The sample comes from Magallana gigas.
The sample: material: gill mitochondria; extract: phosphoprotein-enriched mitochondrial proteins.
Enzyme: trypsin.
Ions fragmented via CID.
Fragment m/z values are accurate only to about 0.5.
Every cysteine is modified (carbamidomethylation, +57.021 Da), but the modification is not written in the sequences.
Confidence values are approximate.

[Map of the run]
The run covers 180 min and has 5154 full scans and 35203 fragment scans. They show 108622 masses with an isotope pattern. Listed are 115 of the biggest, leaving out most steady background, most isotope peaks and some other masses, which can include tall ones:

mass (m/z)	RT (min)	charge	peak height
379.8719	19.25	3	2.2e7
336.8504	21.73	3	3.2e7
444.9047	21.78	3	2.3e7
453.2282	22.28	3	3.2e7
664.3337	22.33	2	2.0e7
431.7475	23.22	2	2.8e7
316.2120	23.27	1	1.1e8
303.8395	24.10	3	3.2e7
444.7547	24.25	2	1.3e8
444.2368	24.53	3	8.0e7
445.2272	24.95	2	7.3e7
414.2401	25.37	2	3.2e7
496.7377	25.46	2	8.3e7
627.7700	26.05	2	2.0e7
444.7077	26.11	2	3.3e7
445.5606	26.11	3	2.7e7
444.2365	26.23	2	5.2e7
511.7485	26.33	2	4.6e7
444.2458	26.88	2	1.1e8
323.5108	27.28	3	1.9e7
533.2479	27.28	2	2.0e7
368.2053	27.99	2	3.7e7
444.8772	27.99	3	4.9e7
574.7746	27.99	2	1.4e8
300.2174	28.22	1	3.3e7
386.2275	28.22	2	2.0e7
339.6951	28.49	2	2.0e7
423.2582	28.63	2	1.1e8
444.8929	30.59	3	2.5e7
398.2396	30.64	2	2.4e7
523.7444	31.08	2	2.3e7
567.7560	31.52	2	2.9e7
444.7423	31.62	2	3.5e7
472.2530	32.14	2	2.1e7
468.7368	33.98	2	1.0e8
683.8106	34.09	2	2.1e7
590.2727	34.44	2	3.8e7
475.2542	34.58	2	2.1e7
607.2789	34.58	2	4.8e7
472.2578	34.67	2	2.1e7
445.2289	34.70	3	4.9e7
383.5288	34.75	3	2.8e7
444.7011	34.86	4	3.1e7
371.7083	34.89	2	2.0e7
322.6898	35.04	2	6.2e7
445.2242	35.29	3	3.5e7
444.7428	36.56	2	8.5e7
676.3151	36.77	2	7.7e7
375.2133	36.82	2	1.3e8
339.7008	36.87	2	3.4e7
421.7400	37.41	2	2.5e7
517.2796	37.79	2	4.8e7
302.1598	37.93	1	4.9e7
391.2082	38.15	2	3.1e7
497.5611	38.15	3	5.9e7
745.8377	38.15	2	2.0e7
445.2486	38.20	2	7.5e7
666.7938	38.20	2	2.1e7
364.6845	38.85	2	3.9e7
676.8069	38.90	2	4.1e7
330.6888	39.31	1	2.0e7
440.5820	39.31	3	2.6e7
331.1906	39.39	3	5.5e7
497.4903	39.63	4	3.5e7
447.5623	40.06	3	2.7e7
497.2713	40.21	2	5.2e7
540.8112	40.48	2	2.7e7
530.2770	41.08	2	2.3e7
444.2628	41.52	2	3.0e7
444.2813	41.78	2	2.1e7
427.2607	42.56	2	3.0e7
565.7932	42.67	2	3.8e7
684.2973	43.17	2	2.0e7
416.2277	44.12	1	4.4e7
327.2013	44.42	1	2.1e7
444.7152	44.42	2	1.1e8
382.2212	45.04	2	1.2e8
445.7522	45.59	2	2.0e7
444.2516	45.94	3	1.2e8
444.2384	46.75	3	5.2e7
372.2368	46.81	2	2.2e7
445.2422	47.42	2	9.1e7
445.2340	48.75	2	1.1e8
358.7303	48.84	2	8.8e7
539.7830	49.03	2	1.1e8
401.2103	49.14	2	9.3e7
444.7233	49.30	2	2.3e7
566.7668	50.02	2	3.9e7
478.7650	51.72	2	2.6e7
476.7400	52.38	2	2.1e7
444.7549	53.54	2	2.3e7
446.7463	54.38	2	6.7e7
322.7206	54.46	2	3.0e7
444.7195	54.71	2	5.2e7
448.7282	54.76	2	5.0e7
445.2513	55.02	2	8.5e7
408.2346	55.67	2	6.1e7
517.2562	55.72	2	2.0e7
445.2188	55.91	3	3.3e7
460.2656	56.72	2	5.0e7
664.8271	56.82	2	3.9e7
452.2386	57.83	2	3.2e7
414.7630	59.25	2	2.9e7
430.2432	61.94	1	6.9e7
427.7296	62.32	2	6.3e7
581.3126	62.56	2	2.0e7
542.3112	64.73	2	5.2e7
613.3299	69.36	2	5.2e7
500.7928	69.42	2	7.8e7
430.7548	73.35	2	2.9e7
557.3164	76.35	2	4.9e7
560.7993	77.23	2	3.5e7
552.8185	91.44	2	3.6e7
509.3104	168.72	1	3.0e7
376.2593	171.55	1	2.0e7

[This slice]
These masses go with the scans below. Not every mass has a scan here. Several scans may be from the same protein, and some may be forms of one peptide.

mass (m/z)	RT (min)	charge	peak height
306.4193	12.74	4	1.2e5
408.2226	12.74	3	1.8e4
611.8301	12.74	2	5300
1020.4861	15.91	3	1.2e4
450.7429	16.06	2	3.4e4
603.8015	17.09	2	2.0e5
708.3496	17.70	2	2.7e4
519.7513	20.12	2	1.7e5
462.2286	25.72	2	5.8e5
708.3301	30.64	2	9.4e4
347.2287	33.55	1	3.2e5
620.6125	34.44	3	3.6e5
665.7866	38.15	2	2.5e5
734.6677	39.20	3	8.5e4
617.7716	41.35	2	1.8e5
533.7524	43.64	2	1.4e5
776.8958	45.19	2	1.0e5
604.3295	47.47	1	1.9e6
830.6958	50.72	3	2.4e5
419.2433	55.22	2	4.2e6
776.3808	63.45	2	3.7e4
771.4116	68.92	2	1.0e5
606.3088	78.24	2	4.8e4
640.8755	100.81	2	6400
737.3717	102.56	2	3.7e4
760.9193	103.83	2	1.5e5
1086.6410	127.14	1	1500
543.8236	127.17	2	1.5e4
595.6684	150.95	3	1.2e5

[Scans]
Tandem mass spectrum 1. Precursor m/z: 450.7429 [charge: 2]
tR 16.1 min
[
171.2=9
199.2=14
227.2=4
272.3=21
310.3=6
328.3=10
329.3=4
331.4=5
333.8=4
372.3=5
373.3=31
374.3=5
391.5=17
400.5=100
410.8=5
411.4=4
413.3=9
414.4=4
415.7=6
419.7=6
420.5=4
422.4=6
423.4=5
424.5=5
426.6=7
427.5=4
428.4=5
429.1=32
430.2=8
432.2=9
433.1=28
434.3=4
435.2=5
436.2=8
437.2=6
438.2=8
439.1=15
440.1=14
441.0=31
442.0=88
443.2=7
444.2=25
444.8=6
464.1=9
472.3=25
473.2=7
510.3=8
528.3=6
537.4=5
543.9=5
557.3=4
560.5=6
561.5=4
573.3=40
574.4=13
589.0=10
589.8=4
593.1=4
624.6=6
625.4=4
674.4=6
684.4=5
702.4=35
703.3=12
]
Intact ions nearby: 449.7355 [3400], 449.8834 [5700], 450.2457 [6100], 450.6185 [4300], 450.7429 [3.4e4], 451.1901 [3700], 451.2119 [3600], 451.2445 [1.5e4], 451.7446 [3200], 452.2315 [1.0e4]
Suggested sequence: TPETVTPR
Confidence: 99%
From: Multiple PDZ domain protein (CGI_10010649, K1R7T1, Magallana gigas)
Interpreted peaks: 272.3 y2, 373.3 y3, 472.3 y4, 573.3 y5, 702.4 y6, 400.5 y7++, 199.2 b2, 328.3 b3, 429.1 b4, 528.3 b5, 684.4 y6-H2O, 310.3 b3-H2O, 510.3 b5-H2O, 171.2 a2, 442.0 parent-H2O++, 374.3 y3 isotope, 430.2 b4 isotope, 473.2 y4 isotope, 574.4 y5 isotope, 703.3 y6 isotope

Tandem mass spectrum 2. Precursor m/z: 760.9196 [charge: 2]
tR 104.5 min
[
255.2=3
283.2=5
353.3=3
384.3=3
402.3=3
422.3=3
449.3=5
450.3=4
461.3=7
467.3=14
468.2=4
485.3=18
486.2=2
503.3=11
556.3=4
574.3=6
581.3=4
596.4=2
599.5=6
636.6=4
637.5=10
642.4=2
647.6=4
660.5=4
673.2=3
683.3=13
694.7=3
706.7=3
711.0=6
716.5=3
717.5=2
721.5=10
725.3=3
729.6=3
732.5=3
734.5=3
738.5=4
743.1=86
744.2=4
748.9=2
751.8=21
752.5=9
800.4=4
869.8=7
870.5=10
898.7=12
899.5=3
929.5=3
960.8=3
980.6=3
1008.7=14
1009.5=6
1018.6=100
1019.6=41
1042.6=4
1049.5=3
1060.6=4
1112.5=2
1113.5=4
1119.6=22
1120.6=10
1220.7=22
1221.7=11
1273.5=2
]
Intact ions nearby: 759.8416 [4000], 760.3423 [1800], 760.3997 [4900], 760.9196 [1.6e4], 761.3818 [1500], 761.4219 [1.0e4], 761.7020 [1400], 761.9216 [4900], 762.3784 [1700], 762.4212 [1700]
Suggested sequence: GGSVTTPSLFISNLK
Confidence: 99%
From: Hemicentin-1 (A0A8W8JEA8, Magallana gigas)
Interpreted peaks: 574.3 y5, 721.5 y6, 1018.6 y9, 1119.6 y10, 1220.7 y11, 660.5 y12++, 732.5 y14++, 402.3 b5, 503.3 b6, 800.4 b9, 1060.6 b11, 556.3 y5-H2O, 283.2 b4-H2O, 384.3 b5-H2O, 485.3 b6-H2O, 929.5 b10-H2O, 1042.6 b11-H2O, 751.8 parent-H2O++, 1019.6 y9 isotope, 1120.6 y10 isotope, 1221.7 y11 isotope

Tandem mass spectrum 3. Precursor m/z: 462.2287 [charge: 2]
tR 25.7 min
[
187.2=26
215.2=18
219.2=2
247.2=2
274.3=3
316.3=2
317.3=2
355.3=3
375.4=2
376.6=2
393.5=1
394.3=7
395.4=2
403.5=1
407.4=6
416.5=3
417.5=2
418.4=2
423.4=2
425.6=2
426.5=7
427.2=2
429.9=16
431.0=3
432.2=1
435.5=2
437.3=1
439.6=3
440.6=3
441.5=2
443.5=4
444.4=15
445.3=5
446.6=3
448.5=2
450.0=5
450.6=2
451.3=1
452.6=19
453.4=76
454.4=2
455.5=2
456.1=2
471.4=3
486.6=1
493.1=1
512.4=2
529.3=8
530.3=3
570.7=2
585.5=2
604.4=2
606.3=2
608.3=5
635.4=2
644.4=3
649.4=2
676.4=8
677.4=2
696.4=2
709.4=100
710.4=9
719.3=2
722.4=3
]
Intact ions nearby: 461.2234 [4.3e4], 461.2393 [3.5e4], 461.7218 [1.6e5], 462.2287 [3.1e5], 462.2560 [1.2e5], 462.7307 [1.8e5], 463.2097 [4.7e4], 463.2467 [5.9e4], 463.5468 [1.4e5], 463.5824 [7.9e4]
Suggested sequence: TITDVCSK
Confidence: 85%
From: Carbonic anhydrase (CGI_10009059, K1QSG0, Magallana gigas)
Interpreted peaks: 394.3 y3, 247.2 y4++, 608.3 y5, 709.4 y6, 215.2 b2, 187.2 a2, 453.4 parent-H2O++, 395.4 y3 isotope, 710.4 y6 isotope

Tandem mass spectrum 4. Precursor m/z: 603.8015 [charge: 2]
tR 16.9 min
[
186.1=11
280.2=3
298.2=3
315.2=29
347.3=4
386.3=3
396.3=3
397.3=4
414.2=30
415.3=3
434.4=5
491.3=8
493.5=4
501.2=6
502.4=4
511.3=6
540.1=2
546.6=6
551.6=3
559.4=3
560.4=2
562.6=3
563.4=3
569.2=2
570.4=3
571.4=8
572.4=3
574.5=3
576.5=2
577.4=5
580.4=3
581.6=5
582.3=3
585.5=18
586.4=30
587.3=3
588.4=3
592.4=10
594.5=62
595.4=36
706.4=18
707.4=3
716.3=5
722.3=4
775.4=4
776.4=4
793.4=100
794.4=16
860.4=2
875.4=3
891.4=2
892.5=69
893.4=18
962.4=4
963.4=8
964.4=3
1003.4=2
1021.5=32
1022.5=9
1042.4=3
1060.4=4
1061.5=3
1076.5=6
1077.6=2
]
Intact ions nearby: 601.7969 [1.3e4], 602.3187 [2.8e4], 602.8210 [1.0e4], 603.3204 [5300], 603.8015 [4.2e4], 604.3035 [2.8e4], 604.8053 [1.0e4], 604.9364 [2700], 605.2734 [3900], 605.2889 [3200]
Suggested sequence: NAEVSNTGSSIK
Confidence: 99%
From: Carbonic anhydrase (CGI_10009059, K1QSG0, Magallana gigas)
Interpreted peaks: 347.3 y3, 434.4 y4, 491.3 y5, 592.4 y6, 706.4 y7, 793.4 y8, 892.5 y9, 1021.5 y10, 511.3 y10++, 186.1 b2, 315.2 b3, 414.2 b4, 501.2 b5, 716.3 b7, 860.4 b9, 1060.4 b11, 775.4 y8-H2O, 875.4 y9-NH3, 298.2 b3-NH3, 396.3 b4-H2O, 1042.4 b11-H2O, 386.3 a4, 594.5 parent-H2O++, 415.3 b4 isotope, 707.4 y7 isotope, 794.4 y8 isotope, 893.4 y9 isotope, 1022.5 y10 isotope, 1061.5 b11 isotope

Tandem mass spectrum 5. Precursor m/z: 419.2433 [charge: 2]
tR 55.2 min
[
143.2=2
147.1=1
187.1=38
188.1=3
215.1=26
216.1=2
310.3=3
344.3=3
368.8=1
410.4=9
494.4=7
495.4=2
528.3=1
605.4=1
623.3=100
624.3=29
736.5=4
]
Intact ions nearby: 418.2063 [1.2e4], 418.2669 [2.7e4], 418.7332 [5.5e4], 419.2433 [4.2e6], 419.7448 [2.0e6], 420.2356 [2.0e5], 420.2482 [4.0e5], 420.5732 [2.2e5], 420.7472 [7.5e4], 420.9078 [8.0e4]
Suggested sequence: TLEALYK
Confidence: 80%
Interpreted peaks: 147.1 y1, 310.3 y2, 494.4 y4, 623.3 y5, 736.5 y6, 215.1 b2, 344.3 b3, 528.3 b5, 605.4 y5-H2O, 187.1 a2, 410.4 parent-H2O++, 495.4 y4 isotope, 624.3 y5 isotope

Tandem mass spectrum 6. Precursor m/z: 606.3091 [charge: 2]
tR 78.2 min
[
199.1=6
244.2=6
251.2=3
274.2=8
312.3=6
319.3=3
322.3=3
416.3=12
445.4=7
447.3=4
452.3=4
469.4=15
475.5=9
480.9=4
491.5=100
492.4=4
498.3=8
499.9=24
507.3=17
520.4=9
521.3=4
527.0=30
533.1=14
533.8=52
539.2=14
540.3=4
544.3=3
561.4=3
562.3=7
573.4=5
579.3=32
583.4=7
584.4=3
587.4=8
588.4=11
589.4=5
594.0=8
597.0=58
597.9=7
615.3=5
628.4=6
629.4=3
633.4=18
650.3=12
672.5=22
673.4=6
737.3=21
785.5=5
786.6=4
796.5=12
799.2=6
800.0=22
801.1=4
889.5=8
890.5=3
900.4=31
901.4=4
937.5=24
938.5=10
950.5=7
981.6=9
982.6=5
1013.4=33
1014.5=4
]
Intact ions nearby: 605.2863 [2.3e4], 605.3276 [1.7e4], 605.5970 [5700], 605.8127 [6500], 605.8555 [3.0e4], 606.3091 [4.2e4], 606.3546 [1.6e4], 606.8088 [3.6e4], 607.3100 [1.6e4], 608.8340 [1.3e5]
Suggested sequence: VVIYSAYPHY
Confidence: 99%
From: Proline-rich transmembrane protein 1 (A0A8W8JIL2, Magallana gigas)
Interpreted peaks: 319.3 y2, 416.3 y3, 579.3 y4, 650.3 y5, 737.3 y6, 900.4 y7, 1013.4 y8, 507.3 y8++, 199.1 b2, 312.3 b3, 475.5 b4, 562.3 b5, 633.4 b6, 796.5 b7, 561.4 y4-H2O, 544.3 b5-H2O, 615.3 b6-H2O, 447.3 a4, 597.0 parent-H2O++, 901.4 y7 isotope, 1014.5 y8 isotope

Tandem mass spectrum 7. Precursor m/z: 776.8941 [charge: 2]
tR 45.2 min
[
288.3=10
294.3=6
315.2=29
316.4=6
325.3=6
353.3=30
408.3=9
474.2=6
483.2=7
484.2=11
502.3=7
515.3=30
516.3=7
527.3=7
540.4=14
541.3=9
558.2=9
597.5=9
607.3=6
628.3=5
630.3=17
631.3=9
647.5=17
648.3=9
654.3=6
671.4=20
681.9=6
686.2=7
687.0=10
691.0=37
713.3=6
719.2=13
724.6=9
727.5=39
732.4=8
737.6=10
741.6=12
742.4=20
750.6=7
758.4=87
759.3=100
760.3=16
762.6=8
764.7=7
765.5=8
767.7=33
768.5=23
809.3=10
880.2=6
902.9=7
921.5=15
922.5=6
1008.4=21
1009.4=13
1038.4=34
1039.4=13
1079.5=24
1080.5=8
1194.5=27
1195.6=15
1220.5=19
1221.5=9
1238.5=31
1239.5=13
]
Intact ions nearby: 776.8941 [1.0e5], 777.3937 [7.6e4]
Suggested sequence: ATSVDASYKDSLPAK
Confidence: 99%
From: Cytochrome c oxidase subunit 6A1, mitochondrial (CGI_10008574, K1QFF1, Magallana gigas)
Interpreted peaks: 315.2 y3, 515.3 y5, 630.3 y6, 758.4 y7, 921.5 y8, 1008.4 y9, 1079.5 y10, 540.4 y10++, 1194.5 y11, 647.5 y12++, 691.0 y13++, 741.6 y14++, 474.2 b5, 1038.4 b10, 1238.5 b12, 681.9 y13-H2O++, 732.4 y14-H2O++, 527.3 b6-H2O, 1220.5 b12-H2O, 767.7 parent-H2O++, 516.3 y5 isotope, 631.3 y6 isotope, 922.5 y8 isotope, 1009.4 y9 isotope, 1039.4 b10 isotope, 1080.5 y10 isotope, 1195.6 y11 isotope, 1239.5 b12 isotope

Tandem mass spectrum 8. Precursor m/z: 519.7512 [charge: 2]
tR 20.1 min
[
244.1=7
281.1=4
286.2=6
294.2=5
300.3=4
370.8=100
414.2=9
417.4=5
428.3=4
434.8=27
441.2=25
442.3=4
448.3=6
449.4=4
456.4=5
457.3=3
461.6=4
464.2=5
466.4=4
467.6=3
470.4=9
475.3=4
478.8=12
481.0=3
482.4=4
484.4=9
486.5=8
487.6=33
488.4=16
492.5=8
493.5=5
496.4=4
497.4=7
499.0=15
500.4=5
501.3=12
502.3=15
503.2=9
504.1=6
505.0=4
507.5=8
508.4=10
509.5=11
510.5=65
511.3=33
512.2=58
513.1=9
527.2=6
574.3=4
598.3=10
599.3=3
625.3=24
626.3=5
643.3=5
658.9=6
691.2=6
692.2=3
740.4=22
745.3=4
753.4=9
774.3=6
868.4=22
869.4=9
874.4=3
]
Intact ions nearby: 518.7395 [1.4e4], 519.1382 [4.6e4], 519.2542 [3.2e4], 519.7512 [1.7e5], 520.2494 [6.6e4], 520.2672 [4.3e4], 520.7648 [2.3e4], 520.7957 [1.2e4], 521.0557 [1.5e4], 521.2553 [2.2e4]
Suggested sequence: VADQIAM(ox)M(ox)K
Confidence: 99%
From: Uncharacterized protein (A0A8W8IVL7, Magallana gigas)
Interpreted peaks: 294.2 y2, 441.2 y3, 512.2 y4, 625.3 y5, 753.4 y6, 868.4 y7, 434.8 y7++, 470.4 y8++, 286.2 b3, 414.2 b4, 527.2 b5, 598.3 b6, 745.3 b7, 874.4 b8-H2O, 510.5 parent-H2O++, 442.3 y3 isotope, 513.1 y4 isotope, 599.3 b6 isotope, 626.3 y5 isotope, 869.4 y7 isotope

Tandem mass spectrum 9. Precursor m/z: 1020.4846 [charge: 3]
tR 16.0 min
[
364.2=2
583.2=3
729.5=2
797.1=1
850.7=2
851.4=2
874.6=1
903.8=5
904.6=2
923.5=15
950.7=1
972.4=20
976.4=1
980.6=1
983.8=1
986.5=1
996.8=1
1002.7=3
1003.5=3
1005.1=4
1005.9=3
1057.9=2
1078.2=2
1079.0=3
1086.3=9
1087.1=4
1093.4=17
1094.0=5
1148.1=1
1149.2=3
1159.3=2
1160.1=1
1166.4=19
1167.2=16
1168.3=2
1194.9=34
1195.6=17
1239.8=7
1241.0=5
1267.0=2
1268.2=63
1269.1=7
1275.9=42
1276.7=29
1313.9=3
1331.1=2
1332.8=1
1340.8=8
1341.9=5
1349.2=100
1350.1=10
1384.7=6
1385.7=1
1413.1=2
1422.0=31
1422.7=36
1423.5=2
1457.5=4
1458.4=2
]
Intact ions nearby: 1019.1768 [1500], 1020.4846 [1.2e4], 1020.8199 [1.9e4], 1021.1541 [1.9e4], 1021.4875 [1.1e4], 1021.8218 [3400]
Suggested sequence: no confident match

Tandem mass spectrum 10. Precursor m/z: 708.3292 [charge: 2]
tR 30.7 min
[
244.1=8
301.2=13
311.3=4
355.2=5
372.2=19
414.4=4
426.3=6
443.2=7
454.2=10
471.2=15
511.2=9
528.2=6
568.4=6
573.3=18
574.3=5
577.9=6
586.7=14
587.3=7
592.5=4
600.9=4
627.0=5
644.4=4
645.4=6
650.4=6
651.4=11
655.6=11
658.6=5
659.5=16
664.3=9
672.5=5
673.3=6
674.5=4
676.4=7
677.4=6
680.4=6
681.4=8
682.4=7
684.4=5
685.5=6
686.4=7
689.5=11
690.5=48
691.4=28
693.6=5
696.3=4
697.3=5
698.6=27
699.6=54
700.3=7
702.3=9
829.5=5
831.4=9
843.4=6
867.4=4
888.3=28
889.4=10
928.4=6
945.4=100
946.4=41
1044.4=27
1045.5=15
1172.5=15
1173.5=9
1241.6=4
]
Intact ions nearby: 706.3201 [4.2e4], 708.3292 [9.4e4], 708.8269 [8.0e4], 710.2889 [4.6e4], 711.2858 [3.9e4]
Suggested sequence: NEGAVGGEEGNNLR
Confidence: 99%
From: Transcription factor 25 (A0A8W8KFJ2, Magallana gigas)
Interpreted peaks: 573.3 y5, 702.3 y6, 831.4 y7, 888.3 y8, 945.4 y9, 1044.4 y10, 1172.5 y12, 586.7 y12++, 651.4 y13++, 244.1 b2, 301.2 b3, 372.2 b4, 471.2 b5, 528.2 b6, 843.4 b9, 1241.6 b13, 684.4 y6-H2O, 928.4 y9-NH3, 355.2 b4-NH3, 454.2 b5-NH3, 511.2 b6-NH3, 568.4 b7-NH3, 696.3 b8-H2O, 697.3 b8-NH3, 443.2 a5, 699.6 parent-H2O++, 574.3 y5 isotope, 889.4 y8 isotope, 946.4 y9 isotope, 1045.5 y10 isotope, 1173.5 y12 isotope

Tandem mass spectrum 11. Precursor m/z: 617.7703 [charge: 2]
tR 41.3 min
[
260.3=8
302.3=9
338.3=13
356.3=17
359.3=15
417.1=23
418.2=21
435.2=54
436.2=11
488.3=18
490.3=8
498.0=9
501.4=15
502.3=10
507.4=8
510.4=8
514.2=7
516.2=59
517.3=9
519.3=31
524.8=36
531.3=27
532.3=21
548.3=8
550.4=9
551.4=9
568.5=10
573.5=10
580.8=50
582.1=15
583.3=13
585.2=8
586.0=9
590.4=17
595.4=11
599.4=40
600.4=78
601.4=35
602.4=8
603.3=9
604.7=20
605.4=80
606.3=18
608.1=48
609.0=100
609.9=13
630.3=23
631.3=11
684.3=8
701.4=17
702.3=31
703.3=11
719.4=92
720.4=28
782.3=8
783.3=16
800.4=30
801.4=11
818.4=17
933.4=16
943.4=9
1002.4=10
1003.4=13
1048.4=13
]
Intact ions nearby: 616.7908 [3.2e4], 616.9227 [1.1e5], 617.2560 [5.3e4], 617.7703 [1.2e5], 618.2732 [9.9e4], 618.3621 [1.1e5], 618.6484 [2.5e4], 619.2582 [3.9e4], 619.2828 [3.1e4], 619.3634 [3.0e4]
Suggested sequence: DADDVNGLCQK
Confidence: 99%
From: Valacyclovir hydrolase (CGI_10026309, K1PJE1, Magallana gigas)
Interpreted peaks: 435.2 y3, 548.3 y4, 605.4 y5, 719.4 y6, 818.4 y7, 933.4 y8, 1048.4 y9, 524.8 y9++, 417.1 b4, 516.2 b5, 630.3 b6, 800.4 b8, 531.3 y4-NH3, 702.3 y6-NH3, 782.3 b8-H2O, 783.3 b8-NH3, 943.4 b9-NH3, 609.0 parent-H2O++, 436.2 y3 isotope, 517.3 b5 isotope, 606.3 y5 isotope, 631.3 b6 isotope, 703.3 y6-NH3 isotope, 720.4 y6 isotope

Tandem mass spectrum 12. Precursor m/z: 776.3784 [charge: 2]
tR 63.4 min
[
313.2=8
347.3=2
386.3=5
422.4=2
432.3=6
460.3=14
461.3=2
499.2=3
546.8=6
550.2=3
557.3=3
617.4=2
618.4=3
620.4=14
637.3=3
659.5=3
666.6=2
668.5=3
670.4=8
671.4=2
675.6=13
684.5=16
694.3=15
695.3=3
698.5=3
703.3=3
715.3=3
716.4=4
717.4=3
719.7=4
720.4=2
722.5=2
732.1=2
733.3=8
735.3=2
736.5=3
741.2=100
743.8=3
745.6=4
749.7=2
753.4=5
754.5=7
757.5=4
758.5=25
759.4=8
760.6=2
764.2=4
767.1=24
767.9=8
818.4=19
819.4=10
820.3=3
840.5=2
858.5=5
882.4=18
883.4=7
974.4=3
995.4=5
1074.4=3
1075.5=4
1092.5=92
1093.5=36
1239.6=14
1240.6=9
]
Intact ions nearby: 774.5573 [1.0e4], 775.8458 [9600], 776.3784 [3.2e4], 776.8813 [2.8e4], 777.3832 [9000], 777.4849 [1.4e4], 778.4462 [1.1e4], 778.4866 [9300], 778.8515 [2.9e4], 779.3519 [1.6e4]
Suggested sequence: IAQFPITSGSQCSR
Confidence: 90%
From: Uncharacterized protein (CGI_10002992, K1QJW5, Magallana gigas)
Interpreted peaks: 550.2 y4, 637.3 y5, 694.3 y6, 882.4 y8, 995.4 y9, 1092.5 y10, 546.8 y10++, 1239.6 y11, 620.4 y11++, 684.5 y12++, 313.2 b3, 460.3 b4, 557.3 b5, 670.4 b6, 858.5 b8, 1074.4 y10-H2O, 1075.5 y10-NH3, 675.6 y12-H2O++, 753.4 b7-H2O, 840.5 b8-H2O, 432.3 a4, 767.1 parent-H2O++, 461.3 b4 isotope, 671.4 b6 isotope, 695.3 y6 isotope, 883.4 y8 isotope, 1093.5 y10 isotope, 1240.6 y11 isotope

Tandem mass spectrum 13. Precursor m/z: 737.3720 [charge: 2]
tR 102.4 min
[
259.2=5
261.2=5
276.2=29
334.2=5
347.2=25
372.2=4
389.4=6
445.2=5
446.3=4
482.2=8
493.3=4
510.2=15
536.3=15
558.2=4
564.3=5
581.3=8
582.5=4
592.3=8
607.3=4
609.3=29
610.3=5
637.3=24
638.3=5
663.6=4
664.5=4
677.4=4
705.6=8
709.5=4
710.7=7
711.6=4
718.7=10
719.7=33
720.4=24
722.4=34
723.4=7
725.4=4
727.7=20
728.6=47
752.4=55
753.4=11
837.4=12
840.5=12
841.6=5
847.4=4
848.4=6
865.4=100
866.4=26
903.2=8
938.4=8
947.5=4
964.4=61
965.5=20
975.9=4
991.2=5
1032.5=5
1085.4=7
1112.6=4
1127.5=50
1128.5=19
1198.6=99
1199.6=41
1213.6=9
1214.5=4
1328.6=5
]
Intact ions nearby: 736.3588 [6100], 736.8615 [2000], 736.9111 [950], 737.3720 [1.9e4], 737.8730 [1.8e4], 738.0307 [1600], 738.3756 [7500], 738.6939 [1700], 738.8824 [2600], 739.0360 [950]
Suggested sequence: FQAYVLDTFQNK
Confidence: 99%
From: Uncharacterized protein (A0A8W8IVL7, Magallana gigas)
Interpreted peaks: 261.2 y2, 536.3 y4, 637.3 y5, 752.4 y6, 865.4 y7, 964.4 y8, 1127.5 y9, 564.3 y9++, 1198.6 y10, 276.2 b2, 347.2 b3, 510.2 b4, 609.3 b5, 722.4 b6, 837.4 b7, 938.4 b8, 1085.4 b9, 1213.6 b10, 372.2 y3-NH3, 847.4 y7-H2O, 848.4 y7-NH3, 947.5 y8-NH3, 259.2 b2-NH3, 493.3 b4-NH3, 592.3 b5-NH3, 482.2 a4, 581.3 a5, 728.6 parent-H2O++, 610.3 b5 isotope, 638.3 y5 isotope, 723.4 b6 isotope, 753.4 y6 isotope, 866.4 y7 isotope, 965.5 y8 isotope, 1128.5 y9 isotope, 1199.6 y10 isotope, 1214.5 b10 isotope

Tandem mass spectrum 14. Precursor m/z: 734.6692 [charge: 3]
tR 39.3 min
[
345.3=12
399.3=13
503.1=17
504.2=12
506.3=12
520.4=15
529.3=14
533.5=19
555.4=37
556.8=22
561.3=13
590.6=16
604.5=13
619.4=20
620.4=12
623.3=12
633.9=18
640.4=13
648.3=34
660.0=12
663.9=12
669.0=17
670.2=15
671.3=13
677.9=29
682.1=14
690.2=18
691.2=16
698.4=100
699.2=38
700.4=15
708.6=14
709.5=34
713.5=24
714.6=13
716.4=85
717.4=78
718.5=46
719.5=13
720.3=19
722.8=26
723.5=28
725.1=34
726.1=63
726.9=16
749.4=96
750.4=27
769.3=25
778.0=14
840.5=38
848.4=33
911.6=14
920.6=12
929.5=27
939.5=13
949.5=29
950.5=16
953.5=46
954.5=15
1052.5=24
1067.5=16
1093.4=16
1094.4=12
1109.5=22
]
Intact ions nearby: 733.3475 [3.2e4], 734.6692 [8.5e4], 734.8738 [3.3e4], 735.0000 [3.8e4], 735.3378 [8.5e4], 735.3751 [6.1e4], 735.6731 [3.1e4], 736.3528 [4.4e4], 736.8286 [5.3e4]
Suggested sequence: AKESSTTECVCTVTSDTPTK
Confidence: 90%
From: Uncharacterized protein (A0A8W8JFQ2, Magallana gigas)
Interpreted peaks: 345.3 y3, 561.3 y5, 648.3 y6, 749.4 y7, 848.4 y8, 949.5 y9, 1109.5 y10, 555.4 y10++, 1093.4 b10, 677.9 b12++, 778.0 b14++, 929.5 b17++, 750.4 y7 isotope, 950.5 y9 isotope, 1094.4 b10 isotope

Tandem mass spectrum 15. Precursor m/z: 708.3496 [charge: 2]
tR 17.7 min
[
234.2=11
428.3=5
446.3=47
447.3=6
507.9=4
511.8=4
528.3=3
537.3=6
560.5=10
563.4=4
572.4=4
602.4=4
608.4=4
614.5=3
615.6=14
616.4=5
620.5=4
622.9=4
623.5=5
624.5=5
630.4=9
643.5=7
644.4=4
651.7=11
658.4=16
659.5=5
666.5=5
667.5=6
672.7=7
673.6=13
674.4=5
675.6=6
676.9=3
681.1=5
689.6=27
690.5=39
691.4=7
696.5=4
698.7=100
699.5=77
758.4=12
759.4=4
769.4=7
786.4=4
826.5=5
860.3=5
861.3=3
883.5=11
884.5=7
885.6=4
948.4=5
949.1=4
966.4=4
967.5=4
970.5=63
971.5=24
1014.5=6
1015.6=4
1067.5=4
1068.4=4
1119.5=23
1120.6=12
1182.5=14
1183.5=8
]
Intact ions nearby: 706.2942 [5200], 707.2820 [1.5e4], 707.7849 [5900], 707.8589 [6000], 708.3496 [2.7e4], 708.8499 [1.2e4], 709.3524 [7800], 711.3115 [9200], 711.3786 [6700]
Suggested sequence: APQPHVQPDPDSK
Confidence: 99%
From: Neural proliferation differentiation and control protein 1 (A0A8W8KVE8, Magallana gigas)
Interpreted peaks: 234.2 y2, 446.3 y4, 658.4 y6, 786.4 y7, 511.8 y9++, 1119.5 y10, 560.5 y10++, 630.4 b6, 758.4 b7, 970.5 b9, 1067.5 b10, 1182.5 b11, 769.4 y7-NH3, 615.6 y11-H2O++, 602.4 a6, 447.3 y4 isotope, 659.5 y6 isotope, 759.4 b7 isotope, 971.5 b9 isotope, 1120.6 y10 isotope, 1183.5 b11 isotope

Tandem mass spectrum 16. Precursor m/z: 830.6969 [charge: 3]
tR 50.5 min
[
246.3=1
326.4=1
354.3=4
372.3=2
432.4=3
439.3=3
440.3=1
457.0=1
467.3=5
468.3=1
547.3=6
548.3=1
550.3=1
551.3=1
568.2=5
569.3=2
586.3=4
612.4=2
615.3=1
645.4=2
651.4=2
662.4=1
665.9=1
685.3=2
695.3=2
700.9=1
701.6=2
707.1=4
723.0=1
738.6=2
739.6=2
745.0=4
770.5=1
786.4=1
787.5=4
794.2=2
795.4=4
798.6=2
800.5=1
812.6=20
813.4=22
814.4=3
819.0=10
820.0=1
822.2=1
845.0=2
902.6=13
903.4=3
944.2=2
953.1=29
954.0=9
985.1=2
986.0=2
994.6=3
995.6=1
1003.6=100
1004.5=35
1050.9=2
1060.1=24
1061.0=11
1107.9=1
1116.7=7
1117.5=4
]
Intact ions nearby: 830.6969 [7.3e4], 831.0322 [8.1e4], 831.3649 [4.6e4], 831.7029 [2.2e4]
Suggested sequence: no reliable match

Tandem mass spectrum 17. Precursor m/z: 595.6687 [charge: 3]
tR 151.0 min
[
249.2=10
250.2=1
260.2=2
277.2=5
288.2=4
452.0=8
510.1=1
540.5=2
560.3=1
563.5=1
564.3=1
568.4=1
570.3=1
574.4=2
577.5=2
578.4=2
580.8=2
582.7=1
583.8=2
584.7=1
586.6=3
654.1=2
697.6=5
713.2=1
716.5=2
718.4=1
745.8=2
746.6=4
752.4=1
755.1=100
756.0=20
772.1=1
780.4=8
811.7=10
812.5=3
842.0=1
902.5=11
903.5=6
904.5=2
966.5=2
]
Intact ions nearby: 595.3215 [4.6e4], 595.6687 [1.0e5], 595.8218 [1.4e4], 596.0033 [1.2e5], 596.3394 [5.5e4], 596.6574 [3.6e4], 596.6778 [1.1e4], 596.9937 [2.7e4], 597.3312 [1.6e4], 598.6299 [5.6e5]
Suggested sequence: YLDSNLLTLNQHLLK
Confidence: 99%
From: BAI1-associated protein 3 (CGI_10020917, K1PNI3, Magallana gigas)
Interpreted peaks: 697.6 y12++, 755.1 y13++, 811.7 y14++, 277.2 b2, 902.5 b8-H2O, 452.0 b8-H2O++, 249.2 a2

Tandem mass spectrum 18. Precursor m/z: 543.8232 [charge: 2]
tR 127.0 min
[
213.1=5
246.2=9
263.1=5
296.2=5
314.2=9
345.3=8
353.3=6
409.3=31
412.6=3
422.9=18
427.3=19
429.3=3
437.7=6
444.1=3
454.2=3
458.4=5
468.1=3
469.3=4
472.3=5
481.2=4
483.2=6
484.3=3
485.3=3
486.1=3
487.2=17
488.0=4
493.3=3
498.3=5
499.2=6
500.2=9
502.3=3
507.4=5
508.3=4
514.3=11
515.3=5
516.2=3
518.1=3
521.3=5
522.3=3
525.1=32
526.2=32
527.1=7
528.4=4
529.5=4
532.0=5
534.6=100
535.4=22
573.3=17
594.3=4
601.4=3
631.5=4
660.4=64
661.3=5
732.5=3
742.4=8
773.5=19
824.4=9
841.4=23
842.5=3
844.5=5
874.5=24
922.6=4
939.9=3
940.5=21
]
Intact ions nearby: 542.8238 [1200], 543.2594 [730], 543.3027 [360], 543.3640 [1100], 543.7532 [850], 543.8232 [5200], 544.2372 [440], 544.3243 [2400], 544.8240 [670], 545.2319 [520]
Suggested sequence: (ac)-AVTLSDLVVK
Confidence: 99%
From: Uncharacterized protein C8orf74-like protein (CGI_10025944, K1R521, Magallana gigas)
Interpreted peaks: 246.2 y2, 345.3 y3, 458.4 y4, 573.3 y5, 660.4 y6, 773.5 y7, 874.5 y8, 437.7 y8++, 487.2 y9++, 213.1 b2, 314.2 b3, 427.3 b4, 514.3 b5, 742.4 b7, 841.4 b8, 940.5 b9, 296.2 b3-H2O, 409.3 b4-H2O, 922.6 b9-H2O, 534.6 parent-H2O++, 661.3 y6 isotope, 842.5 b8 isotope

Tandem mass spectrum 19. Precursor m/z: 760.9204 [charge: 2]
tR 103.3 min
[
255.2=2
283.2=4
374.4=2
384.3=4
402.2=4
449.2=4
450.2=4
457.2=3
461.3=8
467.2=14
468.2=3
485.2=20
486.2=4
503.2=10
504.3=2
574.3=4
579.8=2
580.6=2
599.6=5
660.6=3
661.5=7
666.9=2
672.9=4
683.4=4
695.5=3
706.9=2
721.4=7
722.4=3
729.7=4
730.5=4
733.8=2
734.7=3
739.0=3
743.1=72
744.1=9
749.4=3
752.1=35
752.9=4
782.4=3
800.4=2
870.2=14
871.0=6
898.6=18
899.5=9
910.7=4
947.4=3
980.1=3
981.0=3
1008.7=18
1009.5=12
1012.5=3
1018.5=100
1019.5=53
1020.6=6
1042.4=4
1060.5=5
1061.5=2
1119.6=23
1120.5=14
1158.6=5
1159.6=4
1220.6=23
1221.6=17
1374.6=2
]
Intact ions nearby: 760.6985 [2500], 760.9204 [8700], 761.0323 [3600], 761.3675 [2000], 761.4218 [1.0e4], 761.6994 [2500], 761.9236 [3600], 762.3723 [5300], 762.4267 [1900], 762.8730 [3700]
Same precursor as scan 2. The peaks in common include scan 2's b6, b9, b11, y5, y6, y9, y10 and y11.
Suggested sequence: GGSVTTPSLFISNLK
Confidence: 99%
From: Hemicentin-1 (A0A8W8JEA8, Magallana gigas)
Interpreted peaks: 461.3 y4, 574.3 y5, 721.4 y6, 1018.5 y9, 1119.6 y10, 1220.6 y11, 402.2 b5, 503.2 b6, 800.4 b9, 947.4 b10, 1060.5 b11, 1374.6 b14, 283.2 b4-H2O, 384.3 b5-H2O, 485.2 b6-H2O, 782.4 b9-H2O, 752.1 parent-H2O++, 504.3 b6 isotope, 722.4 y6 isotope, 1019.5 y9 isotope, 1061.5 b11 isotope, 1120.5 y10 isotope, 1221.6 y11 isotope

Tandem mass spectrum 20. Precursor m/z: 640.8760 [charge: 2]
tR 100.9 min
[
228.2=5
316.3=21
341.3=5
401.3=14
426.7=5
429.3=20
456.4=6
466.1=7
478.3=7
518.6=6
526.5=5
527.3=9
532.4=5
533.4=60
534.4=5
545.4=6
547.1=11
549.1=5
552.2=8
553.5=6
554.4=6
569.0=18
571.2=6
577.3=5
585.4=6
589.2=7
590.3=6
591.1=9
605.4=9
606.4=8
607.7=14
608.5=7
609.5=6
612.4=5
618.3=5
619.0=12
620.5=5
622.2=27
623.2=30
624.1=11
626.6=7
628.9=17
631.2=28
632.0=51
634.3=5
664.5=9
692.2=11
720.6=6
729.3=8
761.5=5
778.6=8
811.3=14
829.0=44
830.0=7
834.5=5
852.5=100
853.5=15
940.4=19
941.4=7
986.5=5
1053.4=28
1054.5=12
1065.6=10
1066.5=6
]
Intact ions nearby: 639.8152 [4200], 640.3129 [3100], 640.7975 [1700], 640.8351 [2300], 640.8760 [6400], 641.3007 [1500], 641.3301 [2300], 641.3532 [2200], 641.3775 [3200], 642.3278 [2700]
Suggested sequence: SLDIPAVEPIVK
Confidence: 40%
From: Neuronal acetylcholine receptor subunit beta-3 (CGI_10026327, K1Q5B9, Magallana gigas), if the peptide is right
Interpreted peaks: 456.4 y4, 585.4 y5, 852.5 y8, 316.3 b3, 429.3 b4, 526.5 b5, 228.2 y2-H2O, 341.3 y3-H2O, 834.5 y8-H2O, 401.3 a4, 632.0 parent-H2O++, 853.5 y8 isotope

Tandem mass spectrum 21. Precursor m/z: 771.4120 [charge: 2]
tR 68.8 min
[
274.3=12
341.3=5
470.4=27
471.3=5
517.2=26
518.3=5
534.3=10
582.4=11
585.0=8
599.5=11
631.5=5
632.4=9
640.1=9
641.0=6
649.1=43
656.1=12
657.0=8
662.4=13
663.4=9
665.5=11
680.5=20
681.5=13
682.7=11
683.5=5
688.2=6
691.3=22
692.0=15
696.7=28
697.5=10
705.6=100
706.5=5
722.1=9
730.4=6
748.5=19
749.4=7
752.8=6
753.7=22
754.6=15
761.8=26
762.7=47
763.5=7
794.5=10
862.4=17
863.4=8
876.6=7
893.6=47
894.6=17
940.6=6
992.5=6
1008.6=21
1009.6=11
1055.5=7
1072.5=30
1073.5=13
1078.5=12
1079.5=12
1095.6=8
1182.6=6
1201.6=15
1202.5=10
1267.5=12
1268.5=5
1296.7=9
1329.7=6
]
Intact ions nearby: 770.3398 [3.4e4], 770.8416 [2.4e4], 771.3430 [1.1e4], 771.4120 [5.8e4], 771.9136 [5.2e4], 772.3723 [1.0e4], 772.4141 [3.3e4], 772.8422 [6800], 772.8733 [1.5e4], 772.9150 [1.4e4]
Suggested sequence: VLKEPLNVDSSNIN
Confidence: 99%
From: Uncharacterized protein (A0A8W8IVL7, Magallana gigas)
Interpreted peaks: 534.3 y5, 748.5 y7, 862.4 y8, 1072.5 y10, 1201.6 y11, 1329.7 y12, 665.5 y12++, 722.1 y13++, 341.3 b3, 470.4 b4, 680.5 b6, 794.5 b7, 893.6 b8, 1008.6 b9, 1095.6 b10, 1182.6 b11, 1296.7 b12, 705.6 b13++, 517.2 y5-NH3, 730.4 y7-H2O, 1055.5 y10-NH3, 662.4 b6-H2O, 876.6 b8-NH3, 1078.5 b10-NH3, 649.1 y6 or b12++, 762.7 parent-H2O++, 471.3 b4 isotope, 518.3 y5-NH3 isotope, 749.4 y7 isotope, 863.4 y8 isotope, 894.6 b8 isotope, 1009.6 b9 isotope, 1073.5 y10 isotope, 1202.5 y11 isotope

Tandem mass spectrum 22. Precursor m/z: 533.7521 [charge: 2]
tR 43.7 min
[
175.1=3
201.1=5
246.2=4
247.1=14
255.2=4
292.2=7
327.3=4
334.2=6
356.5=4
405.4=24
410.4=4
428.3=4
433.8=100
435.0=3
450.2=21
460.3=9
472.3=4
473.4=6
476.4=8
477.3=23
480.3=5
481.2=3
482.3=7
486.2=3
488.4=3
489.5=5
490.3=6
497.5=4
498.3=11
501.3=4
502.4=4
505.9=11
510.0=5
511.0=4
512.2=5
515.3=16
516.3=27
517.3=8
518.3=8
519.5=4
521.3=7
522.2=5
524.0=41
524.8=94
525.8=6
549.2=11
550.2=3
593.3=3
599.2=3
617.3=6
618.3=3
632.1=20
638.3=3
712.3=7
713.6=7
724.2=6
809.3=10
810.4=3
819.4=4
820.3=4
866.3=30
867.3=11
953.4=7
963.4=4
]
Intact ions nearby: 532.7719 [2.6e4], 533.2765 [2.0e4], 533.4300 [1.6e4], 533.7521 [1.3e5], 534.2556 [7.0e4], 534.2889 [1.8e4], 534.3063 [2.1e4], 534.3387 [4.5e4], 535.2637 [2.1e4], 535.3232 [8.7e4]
Suggested sequence: EKPYVCDR
Confidence: 75%
From: C2H2-type domain-containing protein (CGI_10022942, K1RA34, Magallana gigas), if the peptide is right
Interpreted peaks: 175.1 y1, 450.2 y3, 549.2 y4, 712.3 y5, 809.3 y6, 405.4 y6++, 617.3 b5, 460.3 y7-H2O++, 501.3 b4-NH3, 599.2 b5-H2O, 327.3 a3, 490.3 a4, 524.8 parent-H2O++, 550.2 y4 isotope, 810.4 y6 isotope

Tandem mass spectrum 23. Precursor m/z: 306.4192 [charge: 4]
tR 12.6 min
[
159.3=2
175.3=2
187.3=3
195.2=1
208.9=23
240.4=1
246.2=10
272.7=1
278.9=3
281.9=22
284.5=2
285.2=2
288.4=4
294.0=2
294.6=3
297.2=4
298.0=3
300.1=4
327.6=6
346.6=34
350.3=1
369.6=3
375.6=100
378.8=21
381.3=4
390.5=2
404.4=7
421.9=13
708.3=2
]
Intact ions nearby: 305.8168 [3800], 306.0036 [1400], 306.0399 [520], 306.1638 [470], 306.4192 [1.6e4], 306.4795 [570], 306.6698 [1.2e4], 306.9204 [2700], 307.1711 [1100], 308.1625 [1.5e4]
Suggested sequence: VSGHPEAEIKR
Confidence: 99%
From: Cytochrome c oxidase subunit 6A1, mitochondrial (CGI_10008574, K1QFF1, Magallana gigas)
Interpreted peaks: 208.9 y3++, 421.9 y7++, 281.9 y7+++, 327.6 y8+++, 346.6 y9+++, 375.6 y10+++, 187.3 b2, 381.3 b4, 404.4 b8++

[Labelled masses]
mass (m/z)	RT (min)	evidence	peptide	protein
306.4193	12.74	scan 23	VSGHPEAEIKR	Cytochrome c oxidase subunit 6A1, mitochondrial (K1QFF1)
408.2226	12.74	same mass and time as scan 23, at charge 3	VSGHPEAEIKR	Cytochrome c oxidase subunit 6A1, mitochondrial (K1QFF1)
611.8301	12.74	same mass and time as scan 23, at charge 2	VSGHPEAEIKR	Cytochrome c oxidase subunit 6A1, mitochondrial (K1QFF1)
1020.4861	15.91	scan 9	no label	-
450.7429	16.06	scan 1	TPETVTPR	Multiple PDZ domain protein (K1R7T1)
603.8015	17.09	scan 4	NAEVSNTGSSIK	Carbonic anhydrase (K1QSG0)
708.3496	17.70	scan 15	APQPHVQPDPDSK	Neural proliferation differentiation and control protein 1 (A0A8W8KVE8)
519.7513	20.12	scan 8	VADQIAM(ox)M(ox)K	Uncharacterized protein (A0A8W8IVL7)
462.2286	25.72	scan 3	TITDVCSK	Carbonic anhydrase (K1QSG0)
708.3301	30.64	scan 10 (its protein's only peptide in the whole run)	NEGAVGGEEGNNLR	Transcription factor 25 (A0A8W8KFJ2) (rests on one peptide)
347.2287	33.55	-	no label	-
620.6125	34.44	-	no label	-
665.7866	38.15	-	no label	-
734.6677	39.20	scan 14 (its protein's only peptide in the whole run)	AKESSTTECVCTVTSDTPTK	Uncharacterized protein (A0A8W8JFQ2) (rests on one peptide)
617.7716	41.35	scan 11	DADDVNGLCQK	Valacyclovir hydrolase (K1PJE1)
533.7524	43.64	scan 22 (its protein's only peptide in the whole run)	EKPYVCDR (uncertain)	C2H2-type domain-containing protein (K1RA34), if the peptide is right (rests on one peptide)
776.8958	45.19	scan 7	ATSVDASYKDSLPAK	Cytochrome c oxidase subunit 6A1, mitochondrial (K1QFF1)
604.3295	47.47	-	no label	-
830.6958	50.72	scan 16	no label	-
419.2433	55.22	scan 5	TLEALYK (uncertain)	-
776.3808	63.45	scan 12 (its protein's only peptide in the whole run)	IAQFPITSGSQCSR	Uncharacterized protein (K1QJW5) (rests on one peptide)
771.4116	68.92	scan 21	VLKEPLNVDSSNIN	Uncharacterized protein (A0A8W8IVL7)
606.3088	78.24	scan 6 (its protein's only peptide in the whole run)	VVIYSAYPHY	Proline-rich transmembrane protein 1 (A0A8W8JIL2) (rests on one peptide)
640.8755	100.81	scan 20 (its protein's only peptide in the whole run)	SLDIPAVEPIVK (only a guess)	Neuronal acetylcholine receptor subunit beta-3 (K1Q5B9), if the peptide is right (rests on one peptide)
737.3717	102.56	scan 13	FQAYVLDTFQNK	Uncharacterized protein (A0A8W8IVL7)
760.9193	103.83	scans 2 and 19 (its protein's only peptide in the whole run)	GGSVTTPSLFISNLK	Hemicentin-1 (A0A8W8JEA8) (rests on one peptide)
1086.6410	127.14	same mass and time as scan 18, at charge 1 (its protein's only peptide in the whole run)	(ac)-AVTLSDLVVK	Uncharacterized protein C8orf74-like protein (K1R521) (rests on one peptide)
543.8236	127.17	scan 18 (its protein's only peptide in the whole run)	(ac)-AVTLSDLVVK	Uncharacterized protein C8orf74-like protein (K1R521) (rests on one peptide)
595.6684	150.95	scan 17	YLDSNLLTLNQHLLK	BAI1-associated protein 3 (K1PNI3)

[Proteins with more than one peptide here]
- Scans 3 and 4: 2 peptides of Carbonic anhydrase (CGI_10009059, K1QSG0, Magallana gigas). These scans cover residues 129-140 and 229-236 of its 327 residues.
- Scans 7 and 23: 2 peptides of Cytochrome c oxidase subunit 6A1, mitochondrial (CGI_10008574, K1QFF1, Magallana gigas). These scans cover residues 20-45 of its 130 residues.
- Scans 8, 13 and 21: 3 peptides of Uncharacterized protein (A0A8W8IVL7, Magallana gigas). These scans cover residues 309-320, 392-400 and 409-422 of its 422 residues.